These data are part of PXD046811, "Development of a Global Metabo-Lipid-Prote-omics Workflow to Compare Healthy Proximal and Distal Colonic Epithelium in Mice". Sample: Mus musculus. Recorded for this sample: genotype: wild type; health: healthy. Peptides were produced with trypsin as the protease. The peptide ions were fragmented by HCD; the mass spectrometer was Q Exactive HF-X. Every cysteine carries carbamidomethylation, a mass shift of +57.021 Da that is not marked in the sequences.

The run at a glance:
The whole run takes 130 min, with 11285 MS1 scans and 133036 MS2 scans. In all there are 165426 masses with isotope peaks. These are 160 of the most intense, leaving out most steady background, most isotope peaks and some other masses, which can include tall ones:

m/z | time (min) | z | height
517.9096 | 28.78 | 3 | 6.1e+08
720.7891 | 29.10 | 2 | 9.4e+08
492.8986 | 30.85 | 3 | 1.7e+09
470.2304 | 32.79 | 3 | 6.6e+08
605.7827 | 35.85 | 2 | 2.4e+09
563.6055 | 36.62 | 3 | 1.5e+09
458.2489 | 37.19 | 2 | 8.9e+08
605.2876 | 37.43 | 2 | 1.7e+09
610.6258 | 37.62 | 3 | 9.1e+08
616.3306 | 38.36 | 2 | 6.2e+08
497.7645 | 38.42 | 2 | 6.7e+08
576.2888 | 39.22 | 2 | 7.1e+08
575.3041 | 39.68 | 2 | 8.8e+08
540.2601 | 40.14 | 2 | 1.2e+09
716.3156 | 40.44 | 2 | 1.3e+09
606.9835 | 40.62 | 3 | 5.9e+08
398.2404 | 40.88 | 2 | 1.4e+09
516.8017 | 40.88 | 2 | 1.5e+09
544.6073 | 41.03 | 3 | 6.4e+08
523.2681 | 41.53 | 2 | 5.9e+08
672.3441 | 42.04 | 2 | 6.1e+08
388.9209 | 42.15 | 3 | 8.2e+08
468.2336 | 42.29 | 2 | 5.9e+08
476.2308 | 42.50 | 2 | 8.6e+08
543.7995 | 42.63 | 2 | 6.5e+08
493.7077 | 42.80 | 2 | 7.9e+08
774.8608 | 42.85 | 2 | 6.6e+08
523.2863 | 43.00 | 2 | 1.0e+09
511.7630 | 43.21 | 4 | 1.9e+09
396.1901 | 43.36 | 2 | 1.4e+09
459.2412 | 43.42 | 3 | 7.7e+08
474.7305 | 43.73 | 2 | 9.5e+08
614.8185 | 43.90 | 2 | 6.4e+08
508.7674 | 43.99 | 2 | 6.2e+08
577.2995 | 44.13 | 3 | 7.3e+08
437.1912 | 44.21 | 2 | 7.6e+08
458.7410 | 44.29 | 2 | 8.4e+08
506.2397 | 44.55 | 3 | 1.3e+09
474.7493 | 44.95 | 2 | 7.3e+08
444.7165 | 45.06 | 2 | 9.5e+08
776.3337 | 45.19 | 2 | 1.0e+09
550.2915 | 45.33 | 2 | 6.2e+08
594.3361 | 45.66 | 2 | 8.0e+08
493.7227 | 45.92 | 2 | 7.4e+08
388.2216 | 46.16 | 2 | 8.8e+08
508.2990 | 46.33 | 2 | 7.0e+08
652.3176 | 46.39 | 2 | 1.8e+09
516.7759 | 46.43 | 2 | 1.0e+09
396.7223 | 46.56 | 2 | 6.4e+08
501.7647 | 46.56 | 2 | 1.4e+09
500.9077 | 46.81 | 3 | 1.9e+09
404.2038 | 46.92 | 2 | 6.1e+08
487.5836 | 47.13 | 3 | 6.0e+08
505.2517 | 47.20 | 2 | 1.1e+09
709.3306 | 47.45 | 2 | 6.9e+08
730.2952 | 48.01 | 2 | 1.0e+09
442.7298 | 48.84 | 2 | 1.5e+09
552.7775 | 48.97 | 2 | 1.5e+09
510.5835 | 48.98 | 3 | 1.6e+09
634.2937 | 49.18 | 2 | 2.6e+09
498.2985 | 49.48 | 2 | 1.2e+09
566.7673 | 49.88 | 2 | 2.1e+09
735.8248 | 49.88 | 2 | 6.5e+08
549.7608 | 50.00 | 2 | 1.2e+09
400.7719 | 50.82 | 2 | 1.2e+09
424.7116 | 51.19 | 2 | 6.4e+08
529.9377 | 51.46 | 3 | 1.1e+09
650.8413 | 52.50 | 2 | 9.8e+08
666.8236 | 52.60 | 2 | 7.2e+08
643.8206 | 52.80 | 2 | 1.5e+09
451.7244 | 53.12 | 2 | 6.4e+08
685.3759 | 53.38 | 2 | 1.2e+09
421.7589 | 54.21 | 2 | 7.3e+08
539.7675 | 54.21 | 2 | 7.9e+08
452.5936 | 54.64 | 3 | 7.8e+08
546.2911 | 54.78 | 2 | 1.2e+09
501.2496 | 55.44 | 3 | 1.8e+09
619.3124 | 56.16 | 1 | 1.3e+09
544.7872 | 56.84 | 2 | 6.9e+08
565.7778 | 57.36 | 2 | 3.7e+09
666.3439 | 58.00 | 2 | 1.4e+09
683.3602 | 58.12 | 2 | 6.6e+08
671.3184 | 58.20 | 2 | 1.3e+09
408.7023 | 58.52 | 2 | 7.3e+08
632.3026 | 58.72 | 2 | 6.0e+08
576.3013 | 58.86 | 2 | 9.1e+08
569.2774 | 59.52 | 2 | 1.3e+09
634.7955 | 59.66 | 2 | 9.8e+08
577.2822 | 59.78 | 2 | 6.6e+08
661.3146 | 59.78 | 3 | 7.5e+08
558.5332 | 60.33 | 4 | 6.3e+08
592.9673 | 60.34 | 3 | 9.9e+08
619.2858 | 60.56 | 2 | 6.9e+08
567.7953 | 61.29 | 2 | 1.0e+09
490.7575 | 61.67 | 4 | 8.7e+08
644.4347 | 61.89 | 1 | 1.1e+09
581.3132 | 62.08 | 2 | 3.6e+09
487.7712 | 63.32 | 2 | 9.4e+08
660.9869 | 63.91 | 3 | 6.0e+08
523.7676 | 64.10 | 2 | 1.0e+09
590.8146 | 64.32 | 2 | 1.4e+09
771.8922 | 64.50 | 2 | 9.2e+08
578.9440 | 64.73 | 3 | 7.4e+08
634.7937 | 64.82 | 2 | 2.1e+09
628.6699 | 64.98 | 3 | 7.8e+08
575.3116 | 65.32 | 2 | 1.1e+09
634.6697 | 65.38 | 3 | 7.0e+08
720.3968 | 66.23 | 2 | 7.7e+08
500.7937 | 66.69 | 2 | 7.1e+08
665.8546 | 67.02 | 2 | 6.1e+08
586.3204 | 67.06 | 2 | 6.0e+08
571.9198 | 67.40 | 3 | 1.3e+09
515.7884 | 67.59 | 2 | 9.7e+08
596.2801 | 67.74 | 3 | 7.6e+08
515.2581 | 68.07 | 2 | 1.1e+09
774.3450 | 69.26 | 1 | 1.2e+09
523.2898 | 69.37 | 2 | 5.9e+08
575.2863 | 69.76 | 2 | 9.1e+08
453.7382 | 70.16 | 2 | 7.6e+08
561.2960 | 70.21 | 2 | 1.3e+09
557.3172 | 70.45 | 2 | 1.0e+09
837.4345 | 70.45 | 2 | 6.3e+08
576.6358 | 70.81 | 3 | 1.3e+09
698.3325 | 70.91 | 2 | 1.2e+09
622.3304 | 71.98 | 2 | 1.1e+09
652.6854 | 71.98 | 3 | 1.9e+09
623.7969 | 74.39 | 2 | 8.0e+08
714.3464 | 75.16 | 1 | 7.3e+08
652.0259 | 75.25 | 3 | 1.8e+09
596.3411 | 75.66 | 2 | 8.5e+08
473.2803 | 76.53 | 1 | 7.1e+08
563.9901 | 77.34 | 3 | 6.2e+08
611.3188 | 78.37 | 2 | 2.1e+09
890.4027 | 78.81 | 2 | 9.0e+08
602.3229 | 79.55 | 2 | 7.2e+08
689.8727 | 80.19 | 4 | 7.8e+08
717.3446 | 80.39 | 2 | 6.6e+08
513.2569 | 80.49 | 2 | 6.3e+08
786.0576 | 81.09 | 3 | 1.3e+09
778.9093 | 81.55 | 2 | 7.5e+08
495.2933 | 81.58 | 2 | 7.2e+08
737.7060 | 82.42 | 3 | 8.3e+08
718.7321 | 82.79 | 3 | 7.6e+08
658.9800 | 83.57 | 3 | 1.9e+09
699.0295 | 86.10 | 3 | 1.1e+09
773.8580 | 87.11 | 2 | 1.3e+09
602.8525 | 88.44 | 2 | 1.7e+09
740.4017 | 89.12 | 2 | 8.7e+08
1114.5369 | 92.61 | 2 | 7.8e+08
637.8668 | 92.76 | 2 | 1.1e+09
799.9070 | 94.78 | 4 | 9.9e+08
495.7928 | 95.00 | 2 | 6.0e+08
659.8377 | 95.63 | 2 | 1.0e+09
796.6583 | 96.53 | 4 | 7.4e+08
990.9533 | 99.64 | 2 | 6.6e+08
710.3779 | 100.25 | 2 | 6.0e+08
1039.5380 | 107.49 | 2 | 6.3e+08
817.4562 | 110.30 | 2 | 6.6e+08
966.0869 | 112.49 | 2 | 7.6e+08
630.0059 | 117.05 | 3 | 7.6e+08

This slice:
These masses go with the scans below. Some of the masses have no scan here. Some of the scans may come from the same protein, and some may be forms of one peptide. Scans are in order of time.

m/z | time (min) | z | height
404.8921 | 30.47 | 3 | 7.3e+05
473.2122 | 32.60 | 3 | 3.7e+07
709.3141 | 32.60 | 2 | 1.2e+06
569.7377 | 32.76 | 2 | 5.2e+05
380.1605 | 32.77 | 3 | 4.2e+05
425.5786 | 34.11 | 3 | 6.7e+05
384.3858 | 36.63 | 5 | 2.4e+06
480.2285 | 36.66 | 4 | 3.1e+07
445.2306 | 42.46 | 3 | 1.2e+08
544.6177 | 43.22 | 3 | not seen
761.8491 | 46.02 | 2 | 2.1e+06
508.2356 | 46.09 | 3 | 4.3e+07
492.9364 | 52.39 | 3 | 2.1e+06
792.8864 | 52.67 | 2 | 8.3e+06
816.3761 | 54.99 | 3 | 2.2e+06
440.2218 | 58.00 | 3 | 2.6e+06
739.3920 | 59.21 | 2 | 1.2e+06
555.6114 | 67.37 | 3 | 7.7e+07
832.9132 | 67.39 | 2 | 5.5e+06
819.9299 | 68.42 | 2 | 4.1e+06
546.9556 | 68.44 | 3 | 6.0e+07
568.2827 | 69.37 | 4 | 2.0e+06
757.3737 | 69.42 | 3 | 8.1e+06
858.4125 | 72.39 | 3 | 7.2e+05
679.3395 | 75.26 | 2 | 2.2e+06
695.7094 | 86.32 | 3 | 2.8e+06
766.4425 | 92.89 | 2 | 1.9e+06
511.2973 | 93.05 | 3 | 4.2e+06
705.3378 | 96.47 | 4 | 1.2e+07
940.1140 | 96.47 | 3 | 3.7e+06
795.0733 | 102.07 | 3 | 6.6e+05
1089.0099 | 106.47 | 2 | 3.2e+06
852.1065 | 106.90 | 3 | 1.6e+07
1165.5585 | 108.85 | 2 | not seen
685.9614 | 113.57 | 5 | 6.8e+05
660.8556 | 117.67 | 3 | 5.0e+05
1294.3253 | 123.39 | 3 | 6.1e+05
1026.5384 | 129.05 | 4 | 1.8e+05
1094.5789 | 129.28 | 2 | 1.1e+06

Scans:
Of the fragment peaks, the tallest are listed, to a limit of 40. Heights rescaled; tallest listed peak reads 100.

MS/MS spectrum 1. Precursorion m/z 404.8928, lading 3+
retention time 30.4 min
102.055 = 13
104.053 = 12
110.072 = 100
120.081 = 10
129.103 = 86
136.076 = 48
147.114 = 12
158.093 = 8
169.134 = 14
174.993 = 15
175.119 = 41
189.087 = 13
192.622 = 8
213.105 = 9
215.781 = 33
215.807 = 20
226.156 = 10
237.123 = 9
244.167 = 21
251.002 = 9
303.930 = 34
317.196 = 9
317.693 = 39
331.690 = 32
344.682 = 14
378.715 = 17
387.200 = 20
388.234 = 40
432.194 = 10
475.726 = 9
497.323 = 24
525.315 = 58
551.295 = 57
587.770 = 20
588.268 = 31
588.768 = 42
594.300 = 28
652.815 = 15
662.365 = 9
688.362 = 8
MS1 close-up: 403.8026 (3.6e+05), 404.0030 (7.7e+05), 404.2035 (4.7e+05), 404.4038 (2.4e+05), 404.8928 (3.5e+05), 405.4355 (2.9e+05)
Ion assignments: 175.119 y1, 317.196 y3, 388.234 y4, 551.295 y5, 688.362 y6, 344.682 y6²⁺, 158.093 b3²⁺, 525.315 b5, 662.365 b6, 331.690 b6²⁺, 497.323 a5, 110.072 immonium H, 136.076 immonium Y
Sequence: GRTPLHYAAAR - secure

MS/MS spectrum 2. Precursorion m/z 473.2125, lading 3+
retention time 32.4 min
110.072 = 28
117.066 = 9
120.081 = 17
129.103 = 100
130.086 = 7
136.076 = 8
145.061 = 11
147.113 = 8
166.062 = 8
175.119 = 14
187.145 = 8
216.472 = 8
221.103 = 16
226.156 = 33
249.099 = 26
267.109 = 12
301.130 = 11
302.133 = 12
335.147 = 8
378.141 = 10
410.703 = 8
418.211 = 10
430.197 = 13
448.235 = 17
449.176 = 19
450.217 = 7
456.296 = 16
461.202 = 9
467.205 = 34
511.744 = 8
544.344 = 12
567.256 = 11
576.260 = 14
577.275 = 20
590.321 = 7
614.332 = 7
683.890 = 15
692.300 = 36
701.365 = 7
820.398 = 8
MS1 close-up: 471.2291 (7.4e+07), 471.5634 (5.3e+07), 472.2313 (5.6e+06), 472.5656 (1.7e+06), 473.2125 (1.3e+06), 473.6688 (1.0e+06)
Ion assignments: 175.119 y1, 335.147 y2, 448.235 y3, 577.275 y4, 692.300 y5, 820.398 y6, 410.703 y6²⁺, 511.744 y8²⁺, 576.260 y9²⁺, 430.197 y10³⁺, 267.109 b2, 567.256 y9-H2O²⁺, 249.099 b2-H2O, 378.141 b3-H2O, 449.176 b4-H2O, 467.205 p-H2O³⁺, 110.072 immonium H
Sequence: EHEAMKDELCR - secure

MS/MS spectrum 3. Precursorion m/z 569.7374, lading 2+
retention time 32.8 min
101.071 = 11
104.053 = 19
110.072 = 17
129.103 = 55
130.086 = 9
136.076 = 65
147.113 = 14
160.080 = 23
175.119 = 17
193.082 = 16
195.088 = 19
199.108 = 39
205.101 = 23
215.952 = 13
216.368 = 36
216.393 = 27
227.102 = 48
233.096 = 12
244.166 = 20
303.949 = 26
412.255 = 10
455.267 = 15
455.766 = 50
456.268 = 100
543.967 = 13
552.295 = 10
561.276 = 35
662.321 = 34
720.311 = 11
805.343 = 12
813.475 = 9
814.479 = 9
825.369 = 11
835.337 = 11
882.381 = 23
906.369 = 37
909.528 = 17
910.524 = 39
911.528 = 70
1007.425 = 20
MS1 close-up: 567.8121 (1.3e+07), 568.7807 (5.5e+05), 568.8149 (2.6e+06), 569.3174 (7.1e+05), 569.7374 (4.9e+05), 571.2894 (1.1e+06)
Ion assignments: 147.113 y1, 720.311 y5, 835.337 y6, 906.369 y7, 1007.425 y8, 233.096 b2, 129.103 y1-H2O, 130.086 y1-NH3, 205.101 a2, 104.053 immonium M, 110.072 immonium H
Sequence: MTADCEHFK - secure

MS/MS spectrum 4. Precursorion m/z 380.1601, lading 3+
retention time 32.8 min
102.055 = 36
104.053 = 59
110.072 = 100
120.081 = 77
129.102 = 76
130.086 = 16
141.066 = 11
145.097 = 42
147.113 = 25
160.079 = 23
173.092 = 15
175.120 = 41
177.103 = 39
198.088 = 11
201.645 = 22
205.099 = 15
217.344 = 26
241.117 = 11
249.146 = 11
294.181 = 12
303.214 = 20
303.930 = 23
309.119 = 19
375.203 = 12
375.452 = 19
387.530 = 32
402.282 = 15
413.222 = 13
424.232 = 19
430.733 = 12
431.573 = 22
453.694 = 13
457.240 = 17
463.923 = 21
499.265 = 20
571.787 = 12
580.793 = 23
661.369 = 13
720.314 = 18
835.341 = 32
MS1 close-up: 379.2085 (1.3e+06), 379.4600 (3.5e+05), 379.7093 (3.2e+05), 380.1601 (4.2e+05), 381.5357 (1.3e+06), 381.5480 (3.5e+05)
Same neutral mass as scan 3, in a different charge state and at about the same time. Recurring here: that scan's y1, y5 and y6.
Ion assignments: 147.113 y1, 294.181 y2, 720.314 y5, 835.341 y6, 453.694 y7²⁺, 129.102 y1-H2O, 130.086 y1-NH3, 205.099 a2, 102.055 immonium E, 104.053 immonium M, 110.072 immonium H, 120.081 immonium F
Sequence: MTADCEHFK - secure

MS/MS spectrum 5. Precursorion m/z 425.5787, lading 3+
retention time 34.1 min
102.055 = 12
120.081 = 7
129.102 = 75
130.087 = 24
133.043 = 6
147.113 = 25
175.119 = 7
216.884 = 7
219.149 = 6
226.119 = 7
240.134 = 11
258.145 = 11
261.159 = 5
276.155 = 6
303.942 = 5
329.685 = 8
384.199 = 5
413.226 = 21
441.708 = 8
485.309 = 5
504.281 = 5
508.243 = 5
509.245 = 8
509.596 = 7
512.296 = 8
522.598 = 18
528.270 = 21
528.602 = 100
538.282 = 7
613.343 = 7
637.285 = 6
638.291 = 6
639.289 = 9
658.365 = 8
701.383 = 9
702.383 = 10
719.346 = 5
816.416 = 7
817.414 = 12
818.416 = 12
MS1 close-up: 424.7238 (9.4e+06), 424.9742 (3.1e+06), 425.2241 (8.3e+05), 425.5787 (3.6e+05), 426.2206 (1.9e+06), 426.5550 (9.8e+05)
Ion assignments: 175.119 y1, 658.365 y6, 329.685 y6²⁺, 258.145 b2, 240.134 b2-H2O, 102.055 a1, 120.081 immonium F
Sequence: EKIFVPNKGSR - favoured; or IGSSYKKTVYK with an M+1 precursor - outside chance
The evidence is split between these peptides.
Probably mixed in: KEFVCTVTHR, charge 3, m/z 426.22; its peaks: 413.226 y3, 504.281 b4, 512.296 y4, 613.343 y5

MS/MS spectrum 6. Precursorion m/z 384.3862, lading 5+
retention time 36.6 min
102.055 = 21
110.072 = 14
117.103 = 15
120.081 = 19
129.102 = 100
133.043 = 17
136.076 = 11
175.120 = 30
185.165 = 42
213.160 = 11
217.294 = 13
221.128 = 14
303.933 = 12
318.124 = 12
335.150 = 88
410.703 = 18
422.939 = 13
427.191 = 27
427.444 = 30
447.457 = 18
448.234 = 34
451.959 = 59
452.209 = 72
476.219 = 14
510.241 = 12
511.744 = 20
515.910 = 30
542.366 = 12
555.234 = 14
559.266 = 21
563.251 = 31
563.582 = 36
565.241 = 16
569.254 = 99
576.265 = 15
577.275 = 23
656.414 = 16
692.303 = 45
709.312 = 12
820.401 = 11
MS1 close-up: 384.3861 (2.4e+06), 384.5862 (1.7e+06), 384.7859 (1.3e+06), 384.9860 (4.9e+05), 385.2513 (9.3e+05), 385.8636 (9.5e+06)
Compared with scan 2, this peptide measures about 500.28 Da heavier. The peaks in common include that scan's y2, y3, y4, y5, y6, y6²⁺, y8²⁺ and y9²⁺.
Ion assignments: 175.120 y1, 335.150 y2, 448.234 y3, 577.275 y4, 692.303 y5, 820.401 y6, 410.703 y6²⁺, 476.219 y7²⁺, 511.744 y8²⁺, 576.265 y9²⁺, 709.312 y11²⁺, 515.910 y12³⁺, 569.254 y13³⁺, 213.160 b2, 318.124 y2-NH3, 559.266 y4-H2O, 185.165 a2, 555.234 internal CKEH, 102.055 immonium E, 110.072 immonium H, 133.043 immonium C(cam)
Sequence: LVCKEHEAMKDELCR - secure

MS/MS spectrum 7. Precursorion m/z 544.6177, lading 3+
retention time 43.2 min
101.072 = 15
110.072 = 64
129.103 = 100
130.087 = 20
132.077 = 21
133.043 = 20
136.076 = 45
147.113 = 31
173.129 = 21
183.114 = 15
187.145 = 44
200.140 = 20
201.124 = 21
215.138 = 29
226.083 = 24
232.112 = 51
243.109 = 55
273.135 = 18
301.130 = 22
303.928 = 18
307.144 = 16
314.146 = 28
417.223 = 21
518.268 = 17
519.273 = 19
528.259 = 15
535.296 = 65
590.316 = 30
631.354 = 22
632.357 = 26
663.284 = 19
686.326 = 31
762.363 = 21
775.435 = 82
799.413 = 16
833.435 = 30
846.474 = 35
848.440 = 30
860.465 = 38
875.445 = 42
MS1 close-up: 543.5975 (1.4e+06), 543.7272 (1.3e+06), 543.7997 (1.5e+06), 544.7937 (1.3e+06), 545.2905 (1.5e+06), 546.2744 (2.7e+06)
Ion assignments: 147.113 y1, 519.273 y5, 590.316 y6, 833.435 y8, 417.223 y8²⁺, 301.130 b2, 528.259 b5, 686.326 b7, 799.413 b8, 129.103 y1-H2O, 130.087 y1-NH3, 200.140 y2-H2O, 201.124 y2-NH3, 273.135 a2, 110.072 immonium H, 136.076 immonium Y
Sequence: HYGGLTGLN(deam)KAETAAK - probable

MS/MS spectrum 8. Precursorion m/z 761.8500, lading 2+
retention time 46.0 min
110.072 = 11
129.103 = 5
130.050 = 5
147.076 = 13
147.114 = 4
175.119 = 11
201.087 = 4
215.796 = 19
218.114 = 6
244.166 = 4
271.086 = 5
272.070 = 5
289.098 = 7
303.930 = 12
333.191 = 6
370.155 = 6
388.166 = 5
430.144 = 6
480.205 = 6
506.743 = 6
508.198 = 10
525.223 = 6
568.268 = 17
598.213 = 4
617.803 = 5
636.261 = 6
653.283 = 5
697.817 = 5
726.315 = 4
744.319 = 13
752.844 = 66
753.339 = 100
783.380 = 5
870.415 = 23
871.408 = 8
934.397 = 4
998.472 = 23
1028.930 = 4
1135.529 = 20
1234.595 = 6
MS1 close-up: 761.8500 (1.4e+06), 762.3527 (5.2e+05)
Ion assignments: 175.119 y1, 783.380 y6, 870.415 y7, 998.472 y8, 1135.529 y9, 568.268 y9²⁺, 1234.595 y10, 617.803 y10²⁺, 697.817 y11²⁺, 289.098 b2, 388.166 b3, 525.223 b4, 653.283 b5, 271.086 b2-H2O, 272.070 b2-NH3, 370.155 b3-H2O, 508.198 b4-NH3, 636.261 b5-NH3, 752.844 p-H2O²⁺, 753.339 p-NH3²⁺, 110.072 immonium H
Sequence: QCVHQSCFTSLR - secure

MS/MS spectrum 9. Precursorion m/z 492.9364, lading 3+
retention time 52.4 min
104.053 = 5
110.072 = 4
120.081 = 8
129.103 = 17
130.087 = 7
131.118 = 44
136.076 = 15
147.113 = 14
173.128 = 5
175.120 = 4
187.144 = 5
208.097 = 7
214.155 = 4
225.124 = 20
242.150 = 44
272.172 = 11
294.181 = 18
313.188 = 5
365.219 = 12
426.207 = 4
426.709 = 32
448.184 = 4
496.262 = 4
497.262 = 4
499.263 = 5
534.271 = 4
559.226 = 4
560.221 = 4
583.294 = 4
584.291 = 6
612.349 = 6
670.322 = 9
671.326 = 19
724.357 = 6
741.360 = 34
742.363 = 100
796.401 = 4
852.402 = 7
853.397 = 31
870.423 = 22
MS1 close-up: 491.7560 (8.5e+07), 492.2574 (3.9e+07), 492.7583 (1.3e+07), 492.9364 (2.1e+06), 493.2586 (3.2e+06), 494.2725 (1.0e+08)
Ion assignments: 175.120 y1, 499.263 b4, 612.349 b5, 136.076 immonium Y
Sequence: RVNELIATGQYGR - favoured; or DDKPAFRKEEIK with an M+1 precursor - outside chance
The evidence is split between these peptides.
Probably mixed in: IQASSMAFK, charge 2, m/z 491.76; its peaks: 147.113 y1, 242.150 b2, 294.181 y2, 313.188 b3, 365.219 y3, 496.262 y4, 583.294 y5, 670.322 y6, 741.360 y7

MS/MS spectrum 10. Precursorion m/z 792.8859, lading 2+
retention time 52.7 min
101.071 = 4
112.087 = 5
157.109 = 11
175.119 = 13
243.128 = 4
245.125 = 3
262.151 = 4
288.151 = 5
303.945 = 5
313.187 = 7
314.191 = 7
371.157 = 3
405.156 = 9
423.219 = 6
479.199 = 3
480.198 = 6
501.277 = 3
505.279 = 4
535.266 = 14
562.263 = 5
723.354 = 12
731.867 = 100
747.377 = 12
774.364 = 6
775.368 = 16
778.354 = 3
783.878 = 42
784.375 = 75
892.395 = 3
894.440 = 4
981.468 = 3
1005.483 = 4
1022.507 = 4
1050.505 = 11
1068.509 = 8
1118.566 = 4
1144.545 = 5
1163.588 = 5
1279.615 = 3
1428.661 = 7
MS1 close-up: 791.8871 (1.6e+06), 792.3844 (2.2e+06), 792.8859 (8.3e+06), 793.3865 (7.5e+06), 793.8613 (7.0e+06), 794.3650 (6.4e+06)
Ion assignments: 175.119 y1, 262.151 y2, 535.266 y4, 778.354 y6, 892.395 y7, 1005.483 y8, 1118.566 y9, 1428.661 y11, 1050.505 b8, 1163.588 b9, 157.109 y1-H2O, 245.125 y2-NH3, 405.156 y3-NH3, 1022.507 a8, 783.878 p-H2O²⁺, 784.375 p-NH3²⁺, 112.087 immonium R-NH3
Sequence: RM(ox)YIINNEICSR - secure

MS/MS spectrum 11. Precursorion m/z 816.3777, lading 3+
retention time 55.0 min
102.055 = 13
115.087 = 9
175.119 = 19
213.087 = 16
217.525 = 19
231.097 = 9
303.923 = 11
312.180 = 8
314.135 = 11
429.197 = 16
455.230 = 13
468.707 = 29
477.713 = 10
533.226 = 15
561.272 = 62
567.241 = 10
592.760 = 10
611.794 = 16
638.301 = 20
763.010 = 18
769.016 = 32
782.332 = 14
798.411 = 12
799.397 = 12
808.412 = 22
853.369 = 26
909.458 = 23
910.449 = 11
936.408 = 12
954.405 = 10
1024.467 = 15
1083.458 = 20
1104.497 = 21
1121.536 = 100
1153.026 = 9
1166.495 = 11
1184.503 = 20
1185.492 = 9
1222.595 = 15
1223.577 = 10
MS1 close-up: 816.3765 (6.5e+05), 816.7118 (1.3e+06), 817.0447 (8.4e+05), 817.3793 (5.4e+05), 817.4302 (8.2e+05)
Ion assignments: 175.119 y1, 312.180 y2, 638.301 y4, 808.412 y6, 909.458 y7, 455.230 y7²⁺, 1121.536 y9, 561.272 y9²⁺, 1222.595 y10, 611.794 y10²⁺, 1104.497 y19²⁺, 1153.026 y20²⁺, 769.016 y20³⁺, 115.087 a2, 213.087 internal PD, 231.097 internal TE, 314.135 internal TPD, 429.197 internal TETP, 567.241 internal PPQED, 102.055 immonium E
Sequence: AAPPQEDSQATETPDTGLYYHR - probable

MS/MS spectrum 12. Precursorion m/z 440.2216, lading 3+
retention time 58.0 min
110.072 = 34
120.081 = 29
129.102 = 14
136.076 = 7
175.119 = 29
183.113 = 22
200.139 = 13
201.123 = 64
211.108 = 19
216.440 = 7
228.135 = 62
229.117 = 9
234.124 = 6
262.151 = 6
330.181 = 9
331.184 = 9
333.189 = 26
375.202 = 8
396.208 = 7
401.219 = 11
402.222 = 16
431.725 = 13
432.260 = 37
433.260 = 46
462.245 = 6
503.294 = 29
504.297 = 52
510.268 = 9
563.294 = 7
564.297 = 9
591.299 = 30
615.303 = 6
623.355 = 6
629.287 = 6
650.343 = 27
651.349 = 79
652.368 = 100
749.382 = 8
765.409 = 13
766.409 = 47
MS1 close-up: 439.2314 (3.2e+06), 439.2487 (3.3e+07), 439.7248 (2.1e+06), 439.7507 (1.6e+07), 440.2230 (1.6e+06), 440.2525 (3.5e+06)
Ion assignments: 175.119 y1, 629.287 y4, 591.299 y9²⁺, 110.072 immonium H, 120.081 immonium F
Sequence: HGRPLEFFCR - probable

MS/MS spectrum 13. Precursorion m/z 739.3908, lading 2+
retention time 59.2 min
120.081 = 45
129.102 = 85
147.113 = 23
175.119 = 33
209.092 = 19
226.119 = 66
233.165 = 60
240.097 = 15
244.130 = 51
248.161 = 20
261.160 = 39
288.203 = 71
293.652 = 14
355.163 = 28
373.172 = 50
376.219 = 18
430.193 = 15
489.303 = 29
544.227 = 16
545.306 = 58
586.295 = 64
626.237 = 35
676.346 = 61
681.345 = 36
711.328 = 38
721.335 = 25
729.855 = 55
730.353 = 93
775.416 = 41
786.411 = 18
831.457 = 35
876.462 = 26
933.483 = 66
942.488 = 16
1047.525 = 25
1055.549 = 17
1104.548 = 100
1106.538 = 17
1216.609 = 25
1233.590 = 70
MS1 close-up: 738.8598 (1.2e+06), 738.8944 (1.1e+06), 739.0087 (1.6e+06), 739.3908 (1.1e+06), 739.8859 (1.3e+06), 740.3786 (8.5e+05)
Ion assignments: nothing assigned
Sequence: none found

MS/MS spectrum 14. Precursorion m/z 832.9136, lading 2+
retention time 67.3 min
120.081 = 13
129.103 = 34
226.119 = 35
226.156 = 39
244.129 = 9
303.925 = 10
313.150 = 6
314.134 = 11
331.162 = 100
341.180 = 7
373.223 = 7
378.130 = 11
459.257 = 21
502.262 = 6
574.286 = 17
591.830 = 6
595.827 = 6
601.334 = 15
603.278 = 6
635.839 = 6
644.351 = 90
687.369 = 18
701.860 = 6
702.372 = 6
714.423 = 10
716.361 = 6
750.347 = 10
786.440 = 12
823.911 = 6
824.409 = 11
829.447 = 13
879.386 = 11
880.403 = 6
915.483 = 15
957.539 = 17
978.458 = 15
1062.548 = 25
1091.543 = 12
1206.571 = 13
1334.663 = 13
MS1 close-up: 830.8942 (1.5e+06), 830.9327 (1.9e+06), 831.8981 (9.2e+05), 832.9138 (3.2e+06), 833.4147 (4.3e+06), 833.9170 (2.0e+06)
Ion assignments: 331.162 y3, 459.257 y4, 574.286 y5, 687.369 y6, 786.440 y7, 915.483 y8, 1062.548 y9, 595.827 y10²⁺, 644.351 y11²⁺, 701.860 y12²⁺, 378.130 b3, 603.278 b5, 750.347 b6, 879.386 b7, 978.458 b8, 1091.543 b9, 1206.571 b10, 1334.663 b11, 716.361 b12²⁺, 313.150 y3-H2O, 314.134 y3-NH3, 635.839 y11-NH3²⁺, 823.911 p-H2O²⁺, 226.119 internal PQ, 226.156 internal PK, 244.129 internal DK, 341.180 internal DPK, 373.223 internal PKF, 601.334 internal PKFEV, 714.423 internal PKFEVI, 120.081 immonium F, 824.409 p-H2O²⁺ M+1
Sequence: FDDPKFEVIDKPQS - secure

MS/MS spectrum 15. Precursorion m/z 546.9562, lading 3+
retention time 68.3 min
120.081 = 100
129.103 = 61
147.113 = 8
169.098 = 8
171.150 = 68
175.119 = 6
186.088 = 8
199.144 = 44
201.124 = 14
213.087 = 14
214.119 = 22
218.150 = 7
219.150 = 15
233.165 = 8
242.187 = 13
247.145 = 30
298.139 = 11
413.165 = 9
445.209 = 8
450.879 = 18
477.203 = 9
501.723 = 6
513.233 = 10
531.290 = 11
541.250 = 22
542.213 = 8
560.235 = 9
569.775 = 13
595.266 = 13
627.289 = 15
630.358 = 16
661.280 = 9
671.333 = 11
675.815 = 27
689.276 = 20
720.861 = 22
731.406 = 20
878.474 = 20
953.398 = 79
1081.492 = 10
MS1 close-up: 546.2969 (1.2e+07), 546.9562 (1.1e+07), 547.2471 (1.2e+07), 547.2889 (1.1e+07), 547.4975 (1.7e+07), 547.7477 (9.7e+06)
Ion assignments: 175.119 y1, 595.266 y4, 298.139 y4²⁺, 953.398 y7, 477.203 y7²⁺, 1081.492 y8, 541.250 y8²⁺, 671.333 y10²⁺, 720.861 y11²⁺, 199.144 b2, 171.150 a2, 219.150 internal VF-CO, 242.187 internal IK, 247.145 internal VF, 120.081 immonium F
Sequence: VVVFIKPTCPYCR - secure
Probably mixed in: VNFTVDQIR, charge 2, m/z 546.30; its peaks: 214.119 b2, 531.290 y4, 630.358 y5, 731.406 y6, 878.474 y7

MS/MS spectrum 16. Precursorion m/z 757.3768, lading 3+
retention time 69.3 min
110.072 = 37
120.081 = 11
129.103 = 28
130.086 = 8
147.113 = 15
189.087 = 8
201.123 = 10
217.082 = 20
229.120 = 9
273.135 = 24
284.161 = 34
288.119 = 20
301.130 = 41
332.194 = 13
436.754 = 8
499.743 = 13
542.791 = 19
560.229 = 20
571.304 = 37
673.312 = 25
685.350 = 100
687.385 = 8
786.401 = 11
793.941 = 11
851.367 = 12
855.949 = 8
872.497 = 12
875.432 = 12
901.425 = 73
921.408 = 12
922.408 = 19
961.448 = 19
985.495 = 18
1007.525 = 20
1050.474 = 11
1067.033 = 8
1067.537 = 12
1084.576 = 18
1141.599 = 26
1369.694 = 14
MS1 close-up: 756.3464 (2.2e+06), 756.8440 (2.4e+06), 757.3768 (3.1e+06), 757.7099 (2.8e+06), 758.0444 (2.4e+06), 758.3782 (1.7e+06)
Ion assignments: 147.113 y1, 332.194 y3, 687.385 y6, 872.497 y8, 436.754 y8²⁺, 1084.576 y10, 542.791 y10²⁺, 1141.599 y11, 571.304 y11²⁺, 1369.694 y13, 685.350 y13²⁺, 855.949 y16²⁺, 985.495 y18²⁺, 1067.033 y19²⁺, 301.130 b2, 560.229 b4, 673.312 b5, 786.401 b6, 901.425 b7, 499.743 b8²⁺, 129.103 y1-H2O, 130.086 y1-NH3, 961.448 b17-NH3²⁺, 273.135 a2, 201.123 internal LD-CO, 229.120 internal LD, 110.072 immonium H, 1067.537 y19²⁺ M+1
Sequence: HYCVILDPMGPDGKNQLGQK - secure

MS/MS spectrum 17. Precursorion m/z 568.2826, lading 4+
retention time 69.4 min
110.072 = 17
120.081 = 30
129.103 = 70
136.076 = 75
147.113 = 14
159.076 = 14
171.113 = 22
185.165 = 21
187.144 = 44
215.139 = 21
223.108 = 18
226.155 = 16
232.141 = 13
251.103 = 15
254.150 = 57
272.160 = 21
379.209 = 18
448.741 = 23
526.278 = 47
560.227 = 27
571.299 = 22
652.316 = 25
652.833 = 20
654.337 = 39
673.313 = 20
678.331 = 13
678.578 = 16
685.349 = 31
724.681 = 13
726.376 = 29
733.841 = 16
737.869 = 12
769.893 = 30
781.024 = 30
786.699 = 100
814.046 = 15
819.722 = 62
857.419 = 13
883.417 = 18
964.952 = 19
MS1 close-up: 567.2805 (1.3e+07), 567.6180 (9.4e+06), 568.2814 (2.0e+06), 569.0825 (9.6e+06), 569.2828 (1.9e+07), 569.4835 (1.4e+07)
The same neutral mass as scan 16, in a different charge state and at about the same time. The peaks in common include scan 16's b4, b5, y1, y11²⁺ and y13²⁺.
Ion assignments: 147.113 y1, 571.299 y11²⁺, 685.349 y13²⁺, 560.227 b4, 673.313 b5, 129.103 y1-H2O, 883.417 b7-H2O, 110.072 immonium H, 136.076 immonium Y
Sequence: HYCVILDPMGPDGKNQLGQK - probable

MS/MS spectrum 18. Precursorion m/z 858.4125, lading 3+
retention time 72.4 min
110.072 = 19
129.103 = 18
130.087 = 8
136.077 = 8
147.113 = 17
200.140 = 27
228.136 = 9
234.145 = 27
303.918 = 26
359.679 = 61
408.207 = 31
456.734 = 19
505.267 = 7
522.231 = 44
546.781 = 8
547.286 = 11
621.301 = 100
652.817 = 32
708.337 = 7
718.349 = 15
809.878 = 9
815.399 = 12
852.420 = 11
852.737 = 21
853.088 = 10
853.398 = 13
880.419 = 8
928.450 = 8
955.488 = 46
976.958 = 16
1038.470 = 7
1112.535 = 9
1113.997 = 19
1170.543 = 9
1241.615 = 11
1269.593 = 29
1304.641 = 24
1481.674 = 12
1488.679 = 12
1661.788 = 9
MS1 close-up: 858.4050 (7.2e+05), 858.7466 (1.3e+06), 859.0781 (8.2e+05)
Ion assignments: 147.113 y1, 234.145 y2, 955.488 y8, 546.781 y9²⁺, 1304.641 y11, 652.817 y11²⁺, 1661.788 y14, 928.450 y16²⁺, 976.958 y17²⁺, 522.231 b4, 621.301 b5, 718.349 b6, 359.679 b6²⁺, 815.399 b7, 408.207 b7²⁺, 456.734 b8²⁺, 505.267 b9²⁺, 1269.593 b11, 1481.674 b13, 809.878 b14²⁺, 1113.997 b19²⁺, 1170.543 b20²⁺, 129.103 y1-H2O, 130.087 y1-NH3, 708.337 y12-H2O²⁺, 852.420 p-H2O³⁺, 852.737 p-NH3³⁺, 200.140 internal NI-CO, 228.136 internal NI, 110.072 immonium H, 136.077 immonium Y, 547.286 y9²⁺ M+1
Sequence: RSYDVPPPPMEPDHPFYSNISK - secure

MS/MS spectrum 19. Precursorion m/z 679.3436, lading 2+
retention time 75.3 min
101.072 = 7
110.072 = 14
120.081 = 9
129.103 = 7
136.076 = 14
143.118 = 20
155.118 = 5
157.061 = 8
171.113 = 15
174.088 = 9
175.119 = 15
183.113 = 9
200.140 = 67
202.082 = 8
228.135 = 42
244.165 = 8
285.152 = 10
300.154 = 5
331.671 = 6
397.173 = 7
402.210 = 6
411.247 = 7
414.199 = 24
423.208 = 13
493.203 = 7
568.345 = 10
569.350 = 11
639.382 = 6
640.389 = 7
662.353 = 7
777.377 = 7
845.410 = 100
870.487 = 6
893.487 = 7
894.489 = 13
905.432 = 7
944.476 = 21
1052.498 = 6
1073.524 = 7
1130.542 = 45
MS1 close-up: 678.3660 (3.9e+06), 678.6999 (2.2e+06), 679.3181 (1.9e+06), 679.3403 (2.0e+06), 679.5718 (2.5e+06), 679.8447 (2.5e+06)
Ion assignments: 175.119 y1, 845.410 y6, 423.208 y6²⁺, 944.476 y7, 1073.524 y8, 1130.542 y9, 228.135 b2, 414.199 b4, 397.173 b4-NH3, 200.140 a2, 143.118 internal LG-CO, 171.113 internal LG, 300.154 internal LGE, 101.072 immonium Q
Sequence: NLGEVPQCVWR - probable

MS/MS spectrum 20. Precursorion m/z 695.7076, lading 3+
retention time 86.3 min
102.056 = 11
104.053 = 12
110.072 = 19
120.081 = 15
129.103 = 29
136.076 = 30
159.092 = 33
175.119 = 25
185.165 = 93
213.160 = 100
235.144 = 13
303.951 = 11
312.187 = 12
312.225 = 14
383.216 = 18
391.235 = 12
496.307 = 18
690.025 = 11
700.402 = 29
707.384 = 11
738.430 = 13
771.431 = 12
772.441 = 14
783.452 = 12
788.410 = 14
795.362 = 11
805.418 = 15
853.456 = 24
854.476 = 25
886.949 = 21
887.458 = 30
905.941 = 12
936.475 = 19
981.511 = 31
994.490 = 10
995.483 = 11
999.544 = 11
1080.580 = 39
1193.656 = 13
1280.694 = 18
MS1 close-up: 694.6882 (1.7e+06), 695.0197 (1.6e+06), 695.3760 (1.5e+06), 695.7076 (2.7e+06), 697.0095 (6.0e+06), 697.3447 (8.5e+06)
Ion assignments: 175.119 y1, 383.216 y3, 496.307 y4, 738.430 y6, 853.456 y7, 981.511 y8, 1080.580 y9, 1193.656 y10, 1280.694 y11, 805.418 y14²⁺, 886.949 y15²⁺, 936.475 y16²⁺, 213.160 b2, 312.225 b3, 185.165 a2, 102.056 immonium E, 110.072 immonium H, 136.076 immonium Y, 887.458 y15²⁺ M+1
Sequence: VLVYNNTSIVQDEILAHR with an M+1 precursor - probable

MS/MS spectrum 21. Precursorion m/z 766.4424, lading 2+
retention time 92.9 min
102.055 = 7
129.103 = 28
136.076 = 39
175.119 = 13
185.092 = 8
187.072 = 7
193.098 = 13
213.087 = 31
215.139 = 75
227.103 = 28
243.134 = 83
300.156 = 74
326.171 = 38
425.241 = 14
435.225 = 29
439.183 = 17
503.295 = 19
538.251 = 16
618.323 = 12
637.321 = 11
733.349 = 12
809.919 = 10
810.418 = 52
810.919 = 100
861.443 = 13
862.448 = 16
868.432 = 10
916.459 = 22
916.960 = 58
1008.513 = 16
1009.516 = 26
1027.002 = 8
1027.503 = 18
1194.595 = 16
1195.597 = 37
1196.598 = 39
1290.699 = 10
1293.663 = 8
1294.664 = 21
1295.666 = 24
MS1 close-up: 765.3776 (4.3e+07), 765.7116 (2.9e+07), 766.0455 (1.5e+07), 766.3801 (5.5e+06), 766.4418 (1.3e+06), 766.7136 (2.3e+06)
Ion assignments: 1290.699 y12, 129.103 y1-H2O, 102.055 immonium E
Sequence: LKDEGVELFAIGIK - uncertain; or KIGETNRQFLIGR - outside chance
The evidence is split between these peptides.

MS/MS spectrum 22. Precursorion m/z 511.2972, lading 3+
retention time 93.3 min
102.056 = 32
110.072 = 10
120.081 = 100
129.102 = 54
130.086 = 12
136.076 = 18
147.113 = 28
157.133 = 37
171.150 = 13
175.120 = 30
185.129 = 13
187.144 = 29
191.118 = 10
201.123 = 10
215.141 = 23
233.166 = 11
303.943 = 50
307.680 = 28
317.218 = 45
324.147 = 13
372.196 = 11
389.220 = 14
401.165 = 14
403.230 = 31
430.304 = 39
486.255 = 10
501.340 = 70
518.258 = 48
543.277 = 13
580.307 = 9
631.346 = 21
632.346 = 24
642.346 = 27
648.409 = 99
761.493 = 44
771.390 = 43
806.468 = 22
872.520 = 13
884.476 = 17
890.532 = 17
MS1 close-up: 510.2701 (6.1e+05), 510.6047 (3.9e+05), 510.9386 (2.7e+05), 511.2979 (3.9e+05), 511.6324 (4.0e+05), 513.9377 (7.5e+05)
Ion assignments: 147.113 y1, 317.218 y3, 430.304 y4, 501.340 y5, 648.409 y6, 761.493 y7, 890.532 y8, 486.255 b4, 543.277 b5, 642.346 b6, 771.390 b7, 884.476 b8, 129.102 y1-H2O, 130.086 y1-NH3, 872.520 y8-H2O, 157.133 internal AI-CO, 185.129 internal AI, 389.220 internal FAIG, 401.165 internal DEGV, 102.056 immonium E, 120.081 immonium F
Sequence: LKDEGVELFAIGIK - secure

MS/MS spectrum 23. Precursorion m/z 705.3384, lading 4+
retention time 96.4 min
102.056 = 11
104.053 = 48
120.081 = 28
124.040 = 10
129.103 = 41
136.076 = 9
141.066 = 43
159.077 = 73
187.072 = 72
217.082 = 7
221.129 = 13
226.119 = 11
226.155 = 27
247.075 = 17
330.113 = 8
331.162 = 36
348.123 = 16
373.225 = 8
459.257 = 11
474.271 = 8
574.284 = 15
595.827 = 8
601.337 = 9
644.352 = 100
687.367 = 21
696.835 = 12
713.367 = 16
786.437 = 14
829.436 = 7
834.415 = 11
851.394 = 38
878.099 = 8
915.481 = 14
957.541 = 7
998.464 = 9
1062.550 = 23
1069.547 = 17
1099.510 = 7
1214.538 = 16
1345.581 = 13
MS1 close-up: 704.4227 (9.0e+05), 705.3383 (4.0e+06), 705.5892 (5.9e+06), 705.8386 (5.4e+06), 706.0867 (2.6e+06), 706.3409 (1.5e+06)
Against scan 14, the neutral mass is about 1153.51 Da heavier. Shared peaks include scan 14's y4, y5, y6, y7, y8, y9, y10²⁺ and y11²⁺.
Ion assignments: 331.162 y3, 459.257 y4, 574.284 y5, 687.367 y6, 786.437 y7, 915.481 y8, 1062.550 y9, 595.827 y10²⁺, 644.352 y11²⁺, 1069.547 y18²⁺, 713.367 y18³⁺, 834.415 y21³⁺, 878.099 y22³⁺, 187.072 b2, 217.082 y2-NH3, 221.129 y4-H2O²⁺, 159.077 a2, 226.119 internal PQ, 226.155 internal PK, 247.075 internal MD, 330.113 internal MDT-H2O, 348.123 internal MDT, 373.225 internal PKF, 474.271 internal PTFK, 601.337 internal PKFEV, 102.056 immonium E, 104.053 immonium M, 120.081 immonium F
Sequence: GEMDTFPTFKFDDPKFEVIDKPQS - secure

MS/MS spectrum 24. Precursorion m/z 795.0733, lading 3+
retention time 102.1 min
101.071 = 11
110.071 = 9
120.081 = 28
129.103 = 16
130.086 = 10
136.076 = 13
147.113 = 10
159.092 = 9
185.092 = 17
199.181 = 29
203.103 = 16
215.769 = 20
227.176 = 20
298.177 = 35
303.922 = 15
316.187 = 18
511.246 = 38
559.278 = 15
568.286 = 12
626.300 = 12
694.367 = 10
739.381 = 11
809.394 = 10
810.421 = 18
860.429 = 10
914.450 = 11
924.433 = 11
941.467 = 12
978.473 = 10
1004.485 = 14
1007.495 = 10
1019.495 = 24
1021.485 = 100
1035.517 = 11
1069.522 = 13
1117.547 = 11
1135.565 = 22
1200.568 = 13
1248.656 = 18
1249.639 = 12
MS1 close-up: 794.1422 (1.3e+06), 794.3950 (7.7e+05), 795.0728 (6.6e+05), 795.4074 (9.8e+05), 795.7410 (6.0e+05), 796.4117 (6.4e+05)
Ion assignments: 147.113 y1, 924.433 y8, 1021.485 y9, 511.246 y9²⁺, 227.176 b2, 1135.565 b10, 568.286 b10²⁺, 1248.656 b11, 129.103 y1-H2O, 130.086 y1-NH3, 1069.522 y19-H2O²⁺, 1117.547 b10-H2O, 559.278 b10-H2O²⁺, 199.181 a2, 101.071 immonium Q, 120.081 immonium F, 136.076 immonium Y
Sequence: LLDYSDKQATLIPDDLFDATK with an M+1 precursor - probable

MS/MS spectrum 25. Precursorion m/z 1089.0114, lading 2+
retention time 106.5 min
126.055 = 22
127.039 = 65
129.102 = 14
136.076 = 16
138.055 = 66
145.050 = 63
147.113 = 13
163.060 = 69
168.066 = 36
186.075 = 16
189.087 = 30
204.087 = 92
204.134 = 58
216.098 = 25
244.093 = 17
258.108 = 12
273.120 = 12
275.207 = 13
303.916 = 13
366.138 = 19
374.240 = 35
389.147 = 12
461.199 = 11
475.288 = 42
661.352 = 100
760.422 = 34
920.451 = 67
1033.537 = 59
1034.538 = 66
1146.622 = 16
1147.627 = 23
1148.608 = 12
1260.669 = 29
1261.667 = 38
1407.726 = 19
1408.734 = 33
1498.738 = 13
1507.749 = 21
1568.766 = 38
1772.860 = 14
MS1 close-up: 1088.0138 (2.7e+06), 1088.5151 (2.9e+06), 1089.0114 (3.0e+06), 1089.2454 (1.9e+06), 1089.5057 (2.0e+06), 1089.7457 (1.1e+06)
Ion assignments: nothing assigned
Sequence: no peptide assigned
Seems to contain ions of: STSQGFCFNILCVGETGIGK, charge 2, m/z 1088.02; its peaks: 147.113 y1, 189.087 b2, 204.134 y2, 374.240 y4, 461.199 b5, 475.288 y5, 661.352 y7, 760.422 y8, 920.451 y9, 1033.537 y10, 1146.622 y11, 1260.669 y12, 1407.726 y13

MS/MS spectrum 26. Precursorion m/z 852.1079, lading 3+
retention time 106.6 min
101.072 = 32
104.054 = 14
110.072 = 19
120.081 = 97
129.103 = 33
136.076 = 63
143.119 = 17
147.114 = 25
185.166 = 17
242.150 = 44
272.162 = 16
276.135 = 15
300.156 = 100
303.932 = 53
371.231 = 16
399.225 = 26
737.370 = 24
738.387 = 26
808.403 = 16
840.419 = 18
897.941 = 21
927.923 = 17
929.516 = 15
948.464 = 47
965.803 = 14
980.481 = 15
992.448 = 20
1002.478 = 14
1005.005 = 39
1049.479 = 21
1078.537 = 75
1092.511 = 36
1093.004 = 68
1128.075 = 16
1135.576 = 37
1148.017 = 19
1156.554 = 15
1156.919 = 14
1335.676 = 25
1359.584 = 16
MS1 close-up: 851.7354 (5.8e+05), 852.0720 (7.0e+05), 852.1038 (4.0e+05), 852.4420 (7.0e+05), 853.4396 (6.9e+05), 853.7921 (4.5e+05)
Ion assignments: 147.114 y1, 1135.576 y10, 840.419 y15²⁺, 897.941 y16²⁺, 948.464 y17²⁺, 1005.005 y18²⁺, 1128.075 y20²⁺, 300.156 b3, 399.225 b4, 129.103 y1-H2O, 272.162 a3, 371.231 a4, 120.081 immonium F
Sequence: ADIVFLTDASWSIGDDNFNKVVK - probable

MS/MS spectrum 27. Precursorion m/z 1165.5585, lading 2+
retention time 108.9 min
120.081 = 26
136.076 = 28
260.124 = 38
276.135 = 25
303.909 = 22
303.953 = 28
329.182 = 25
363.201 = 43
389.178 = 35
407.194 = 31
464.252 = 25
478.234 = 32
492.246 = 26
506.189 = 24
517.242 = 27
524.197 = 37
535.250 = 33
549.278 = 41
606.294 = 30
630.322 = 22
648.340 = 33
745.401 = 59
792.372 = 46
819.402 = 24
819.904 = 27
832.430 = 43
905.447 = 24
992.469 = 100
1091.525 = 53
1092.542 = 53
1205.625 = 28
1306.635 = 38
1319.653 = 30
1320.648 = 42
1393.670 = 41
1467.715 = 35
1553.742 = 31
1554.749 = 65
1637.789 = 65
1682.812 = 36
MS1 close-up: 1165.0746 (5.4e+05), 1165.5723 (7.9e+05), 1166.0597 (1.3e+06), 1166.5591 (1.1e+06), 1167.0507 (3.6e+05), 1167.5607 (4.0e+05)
Ion assignments: 363.201 y3, 549.278 y4, 745.401 y6, 832.430 y7, 992.469 y8, 1091.525 y9, 1319.653 y11, 1553.742 y13, 1682.812 y14, 260.124 b3, 407.194 b4, 535.250 b5, 648.340 b6, 389.178 b4-H2O, 517.242 b5-H2O, 630.322 b6-H2O, 1320.648 b12-H2O, 276.135 internal FQ, 120.081 immonium F
Sequence: SATFQIQ(deam)SFDIVCSPVWTSR - favoured

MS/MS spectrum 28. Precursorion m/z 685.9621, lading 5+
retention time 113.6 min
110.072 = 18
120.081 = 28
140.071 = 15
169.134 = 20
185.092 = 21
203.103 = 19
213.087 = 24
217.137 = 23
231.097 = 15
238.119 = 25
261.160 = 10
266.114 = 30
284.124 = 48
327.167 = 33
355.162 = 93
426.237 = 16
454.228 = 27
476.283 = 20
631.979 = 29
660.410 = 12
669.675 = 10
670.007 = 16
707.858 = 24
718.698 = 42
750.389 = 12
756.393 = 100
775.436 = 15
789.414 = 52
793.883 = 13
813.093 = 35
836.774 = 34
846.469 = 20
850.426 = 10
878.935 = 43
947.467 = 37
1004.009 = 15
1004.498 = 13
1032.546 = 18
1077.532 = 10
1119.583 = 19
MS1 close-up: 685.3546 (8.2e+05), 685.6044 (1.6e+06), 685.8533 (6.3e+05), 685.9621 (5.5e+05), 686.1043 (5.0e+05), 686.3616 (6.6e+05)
Ion assignments: nothing assigned
Sequence: unidentified

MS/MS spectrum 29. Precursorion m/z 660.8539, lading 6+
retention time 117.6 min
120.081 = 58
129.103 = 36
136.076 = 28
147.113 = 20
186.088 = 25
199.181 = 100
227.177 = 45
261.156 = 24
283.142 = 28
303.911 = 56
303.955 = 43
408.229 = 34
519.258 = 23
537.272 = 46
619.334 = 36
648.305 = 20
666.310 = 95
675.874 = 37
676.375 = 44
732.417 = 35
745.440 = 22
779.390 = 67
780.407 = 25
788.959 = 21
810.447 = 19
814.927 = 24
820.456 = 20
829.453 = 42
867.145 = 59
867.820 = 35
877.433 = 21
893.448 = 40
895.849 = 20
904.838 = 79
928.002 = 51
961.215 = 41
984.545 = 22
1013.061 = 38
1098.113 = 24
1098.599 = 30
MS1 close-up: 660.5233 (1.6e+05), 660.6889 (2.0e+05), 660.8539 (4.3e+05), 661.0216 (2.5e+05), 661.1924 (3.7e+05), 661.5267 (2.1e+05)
Ion assignments: 147.113 y1, 261.156 y2, 408.229 y3, 537.272 y4, 666.310 y5, 779.390 y6, 893.448 y7, 227.177 b2, 675.874 b12²⁺, 732.417 b13²⁺, 788.959 b14²⁺, 928.002 b16²⁺, 984.545 b17²⁺, 1013.061 b18²⁺, 1098.113 b20²⁺, 810.447 b22³⁺, 867.145 b24³⁺, 904.838 b25³⁺, 1098.599 b31³⁺, 129.103 y1-H2O, 519.258 y4-H2O, 648.305 y5-H2O, 619.334 b6-H2O, 199.181 a2, 186.088 internal AN, 120.081 immonium F, 136.076 immonium Y, 676.375 b12²⁺ M+1
Sequence: ILTGDHVNHLIHLIYDLGVAPHIGLPAN(deam)ANLEEFNK with an M+1 precursor - uncertain; or ILTGDHVNHLIHLIYDLGVAPHIGLPANANLEEFNK with an M+2 precursor - outside chance; or ILTGDHVNHLIHLIYDLGVAPHIGLPANAN(deam)LEEFNK with an M+1 precursor - outside chance
The extra dalton could be deamidation or an isotope peak.

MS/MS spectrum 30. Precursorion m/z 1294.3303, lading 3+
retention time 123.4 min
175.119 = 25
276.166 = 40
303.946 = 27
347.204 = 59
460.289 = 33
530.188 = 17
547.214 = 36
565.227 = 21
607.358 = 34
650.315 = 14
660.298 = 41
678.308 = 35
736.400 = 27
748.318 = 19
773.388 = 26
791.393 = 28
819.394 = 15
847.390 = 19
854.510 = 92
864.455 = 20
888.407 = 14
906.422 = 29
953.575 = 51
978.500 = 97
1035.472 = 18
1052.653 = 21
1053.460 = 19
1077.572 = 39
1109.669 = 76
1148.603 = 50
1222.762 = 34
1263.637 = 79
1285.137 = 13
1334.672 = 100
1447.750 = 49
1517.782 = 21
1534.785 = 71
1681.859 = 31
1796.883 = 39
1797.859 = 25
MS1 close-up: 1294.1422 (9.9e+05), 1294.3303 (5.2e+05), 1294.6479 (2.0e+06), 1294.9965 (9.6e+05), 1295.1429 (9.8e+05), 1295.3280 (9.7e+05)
Ion assignments: 175.119 y1, 854.510 y8, 953.575 y9, 1052.653 y10, 1109.669 y11, 1222.762 y12, 1517.782 y28²⁺, 748.318 b6, 847.390 b7, 1796.883 b33-NH3²⁺, 819.394 a7
Sequence: TGEEW(diox)LVTVQDTEAHVPDVYEEVLGVVPITTLGPR - outside chance

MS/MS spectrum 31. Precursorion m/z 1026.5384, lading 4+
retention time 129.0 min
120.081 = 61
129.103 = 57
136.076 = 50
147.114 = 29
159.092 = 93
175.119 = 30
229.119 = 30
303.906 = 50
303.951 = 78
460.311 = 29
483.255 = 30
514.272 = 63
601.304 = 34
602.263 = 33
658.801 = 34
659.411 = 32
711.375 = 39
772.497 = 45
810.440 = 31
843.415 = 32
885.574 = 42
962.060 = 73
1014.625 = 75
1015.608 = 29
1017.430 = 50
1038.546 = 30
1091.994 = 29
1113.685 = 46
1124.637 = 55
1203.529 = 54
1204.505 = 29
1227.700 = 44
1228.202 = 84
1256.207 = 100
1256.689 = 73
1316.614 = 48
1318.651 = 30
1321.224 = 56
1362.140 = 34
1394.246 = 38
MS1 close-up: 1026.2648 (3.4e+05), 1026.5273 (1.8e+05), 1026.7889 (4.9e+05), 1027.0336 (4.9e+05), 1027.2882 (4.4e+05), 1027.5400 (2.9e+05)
Ion assignments: 147.114 y1, 460.311 y4, 659.411 y6, 772.497 y7, 885.574 y8, 1014.625 y9, 1113.685 y10, 962.060 y17²⁺, 1227.700 y22²⁺, 1256.207 y23²⁺, 1394.246 y25²⁺, 514.272 b5, 1017.430 b10, 1203.529 b11, 602.263 b11²⁺, 1316.614 b12, 658.801 b12²⁺, 129.103 y1-H2O, 229.119 internal EV, 483.255 internal PQKE, 711.375 internal PQKEVE, 120.081 immonium F, 136.076 immonium Y, 159.092 immonium W, 1228.202 y22²⁺ M+1
Sequence: NGDKVMAGDEWLFEGPGTYIPQKEVEVVEIIQATVIK - probable

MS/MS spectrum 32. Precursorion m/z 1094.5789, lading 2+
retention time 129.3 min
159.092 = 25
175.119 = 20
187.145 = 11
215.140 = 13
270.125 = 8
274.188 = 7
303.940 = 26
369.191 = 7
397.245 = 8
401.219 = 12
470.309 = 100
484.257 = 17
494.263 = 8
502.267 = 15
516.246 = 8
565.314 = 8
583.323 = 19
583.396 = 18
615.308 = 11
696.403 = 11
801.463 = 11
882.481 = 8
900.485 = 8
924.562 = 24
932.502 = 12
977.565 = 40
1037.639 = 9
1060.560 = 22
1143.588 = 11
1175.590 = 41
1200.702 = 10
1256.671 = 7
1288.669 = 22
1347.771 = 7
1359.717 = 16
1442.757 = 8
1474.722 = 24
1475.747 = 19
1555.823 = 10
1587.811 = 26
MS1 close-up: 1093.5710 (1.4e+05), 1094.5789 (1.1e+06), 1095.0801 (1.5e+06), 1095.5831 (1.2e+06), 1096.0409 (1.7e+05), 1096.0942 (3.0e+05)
Ion assignments: 175.119 y1, 274.188 y2, 470.309 y4, 583.396 y5, 801.463 y6, 932.502 y7, 1060.560 y8, 1175.590 y9, 1288.669 y10, 1359.717 y11, 1474.722 y12, 1587.811 y13, 215.140 b2, 401.219 b3, 502.267 b4, 900.485 b8, 484.257 b4-H2O, 583.323 b5-H2O, 696.403 b6-H2O, 882.481 b8-H2O, 187.145 a2, 159.092 immonium W
Sequence: TLWTVLDAIDQMW(diox)LPVVR - probable

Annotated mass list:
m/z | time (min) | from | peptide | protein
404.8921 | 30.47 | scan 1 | GRTPLHYAAAR | Ankrd44
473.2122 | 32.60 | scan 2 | EHEAMKDELCR | Mfap5
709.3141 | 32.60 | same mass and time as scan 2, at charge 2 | EHEAMKDELCR | Mfap5
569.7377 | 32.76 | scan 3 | MTADCEHFK | Gcnt3
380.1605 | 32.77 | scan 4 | MTADCEHFK | Gcnt3
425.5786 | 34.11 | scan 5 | EKIFVPNKGSR (uncertain) | Col12a1, if the peptide is right
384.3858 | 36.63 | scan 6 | LVCKEHEAMKDELCR | Mfap5
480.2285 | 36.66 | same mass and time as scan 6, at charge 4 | LVCKEHEAMKDELCR | Mfap5
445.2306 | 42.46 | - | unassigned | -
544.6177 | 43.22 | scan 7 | HYGGLTGLN(deam)KAETAAK | Pgam1 (or a close relative)
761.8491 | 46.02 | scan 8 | QCVHQSCFTSLR | Mfap5
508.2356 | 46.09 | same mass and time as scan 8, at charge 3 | QCVHQSCFTSLR | Mfap5
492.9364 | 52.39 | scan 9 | RVNELIATGQYGR (uncertain) | Mrpl21, if the peptide is right
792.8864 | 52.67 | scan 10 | RM(ox)YIINNEICSR | Mfap5
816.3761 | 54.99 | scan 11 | AAPPQEDSQATETPDTGLYYHR | Nucb1
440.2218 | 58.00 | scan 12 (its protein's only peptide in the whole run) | HGRPLEFFCR | Trim65 (rests on one peptide)
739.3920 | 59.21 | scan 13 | unassigned | -
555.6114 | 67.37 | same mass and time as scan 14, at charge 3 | FDDPKFEVIDKPQS | Atp5pf
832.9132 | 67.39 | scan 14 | FDDPKFEVIDKPQS | Atp5pf
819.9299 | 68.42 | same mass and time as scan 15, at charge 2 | VVVFIKPTCPYCR | Glrx
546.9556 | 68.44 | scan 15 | VVVFIKPTCPYCR | Glrx
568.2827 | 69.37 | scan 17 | HYCVILDPMGPDGKNQLGQK | Mvp
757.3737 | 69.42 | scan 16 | HYCVILDPMGPDGKNQLGQK | Mvp
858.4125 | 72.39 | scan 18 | RSYDVPPPPMEPDHPFYSNISK | Pgam1
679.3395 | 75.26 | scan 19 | NLGEVPQCVWR | Lrrc40
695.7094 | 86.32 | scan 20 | VLVYNNTSIVQDEILAHR with an M+1 precursor | Polr1c
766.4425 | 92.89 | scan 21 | LKDEGVELFAIGIK (uncertain) | Col12a1, if the peptide is right
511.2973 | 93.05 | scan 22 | LKDEGVELFAIGIK | Col12a1
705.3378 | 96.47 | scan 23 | GEMDTFPTFKFDDPKFEVIDKPQS | Atp5pf
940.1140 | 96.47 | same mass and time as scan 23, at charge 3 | GEMDTFPTFKFDDPKFEVIDKPQS | Atp5pf
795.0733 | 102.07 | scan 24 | LLDYSDKQATLIPDDLFDATK with an M+1 precursor | Lrrc40
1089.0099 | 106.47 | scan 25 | unassigned | -
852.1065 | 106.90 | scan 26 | ADIVFLTDASWSIGDDNFNKVVK | Col12a1
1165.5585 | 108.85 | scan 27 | SATFQIQ(deam)SFDIVCSPVWTSR (uncertain) | Col12a1, if the peptide is right
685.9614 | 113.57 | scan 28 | unassigned | -
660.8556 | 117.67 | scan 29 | ILTGDHVNHLIHLIYDLGVAPHIGLPAN(deam)ANLEEFNK with an M+1 precursor (uncertain) | Trnt1
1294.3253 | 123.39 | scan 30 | TGEEW(diox)LVTVQDTEAHVPDVYEEVLGVVPITTLGPR (only a guess) | Mvp, if the peptide is right
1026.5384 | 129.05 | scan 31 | NGDKVMAGDEWLFEGPGTYIPQKEVEVVEIIQATVIK | Mvp
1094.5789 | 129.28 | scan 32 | TLWTVLDAIDQMW(diox)LPVVR | Pgam1

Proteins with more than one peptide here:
- Scans 2, 6, 8 and 10: 4 peptides of Microfibrillar-associated protein 5 (Mfap5, Q9QZJ6). These scans cover residues 94-132 of its 164 residues.
- Scans 7, 18 and 32: 3 peptides of Phosphoglycerate mutase 1 (Pgam1, Q9DBJ1). These scans cover residues 66-83, 91-106 and 117-138 of its 254 residues. 1 of the peptides could also come from a close relative.
- Scans 14 and 23: 2 peptides of ATP synthase peripheral stalk subunit F6, mitochondrial (Atp5pf, P97450). These scans cover residues 85-108 of its 108 residues.
- Scans 16, 17 and 31: 2 peptides of Major vault protein (Mvp, Q9EQK5). These scans cover residues 133-169 and 280-299 of its 861 residues. Scan 30 may belong here too.
- Scans 19 and 24: 2 peptides of Leucine-rich repeat-containing protein 40 (Lrrc40, Q9CRC8). These scans cover residues 47-57 and 403-423 of its 602 residues.
- Scans 22 and 26: 2 peptides of Collagen alpha-1(XII) chain (Col12a1, Q60847). These scans cover residues 1323-1336 and 2324-2346 of its 3120 residues. Scans 5, 21 and 27 may belong here too.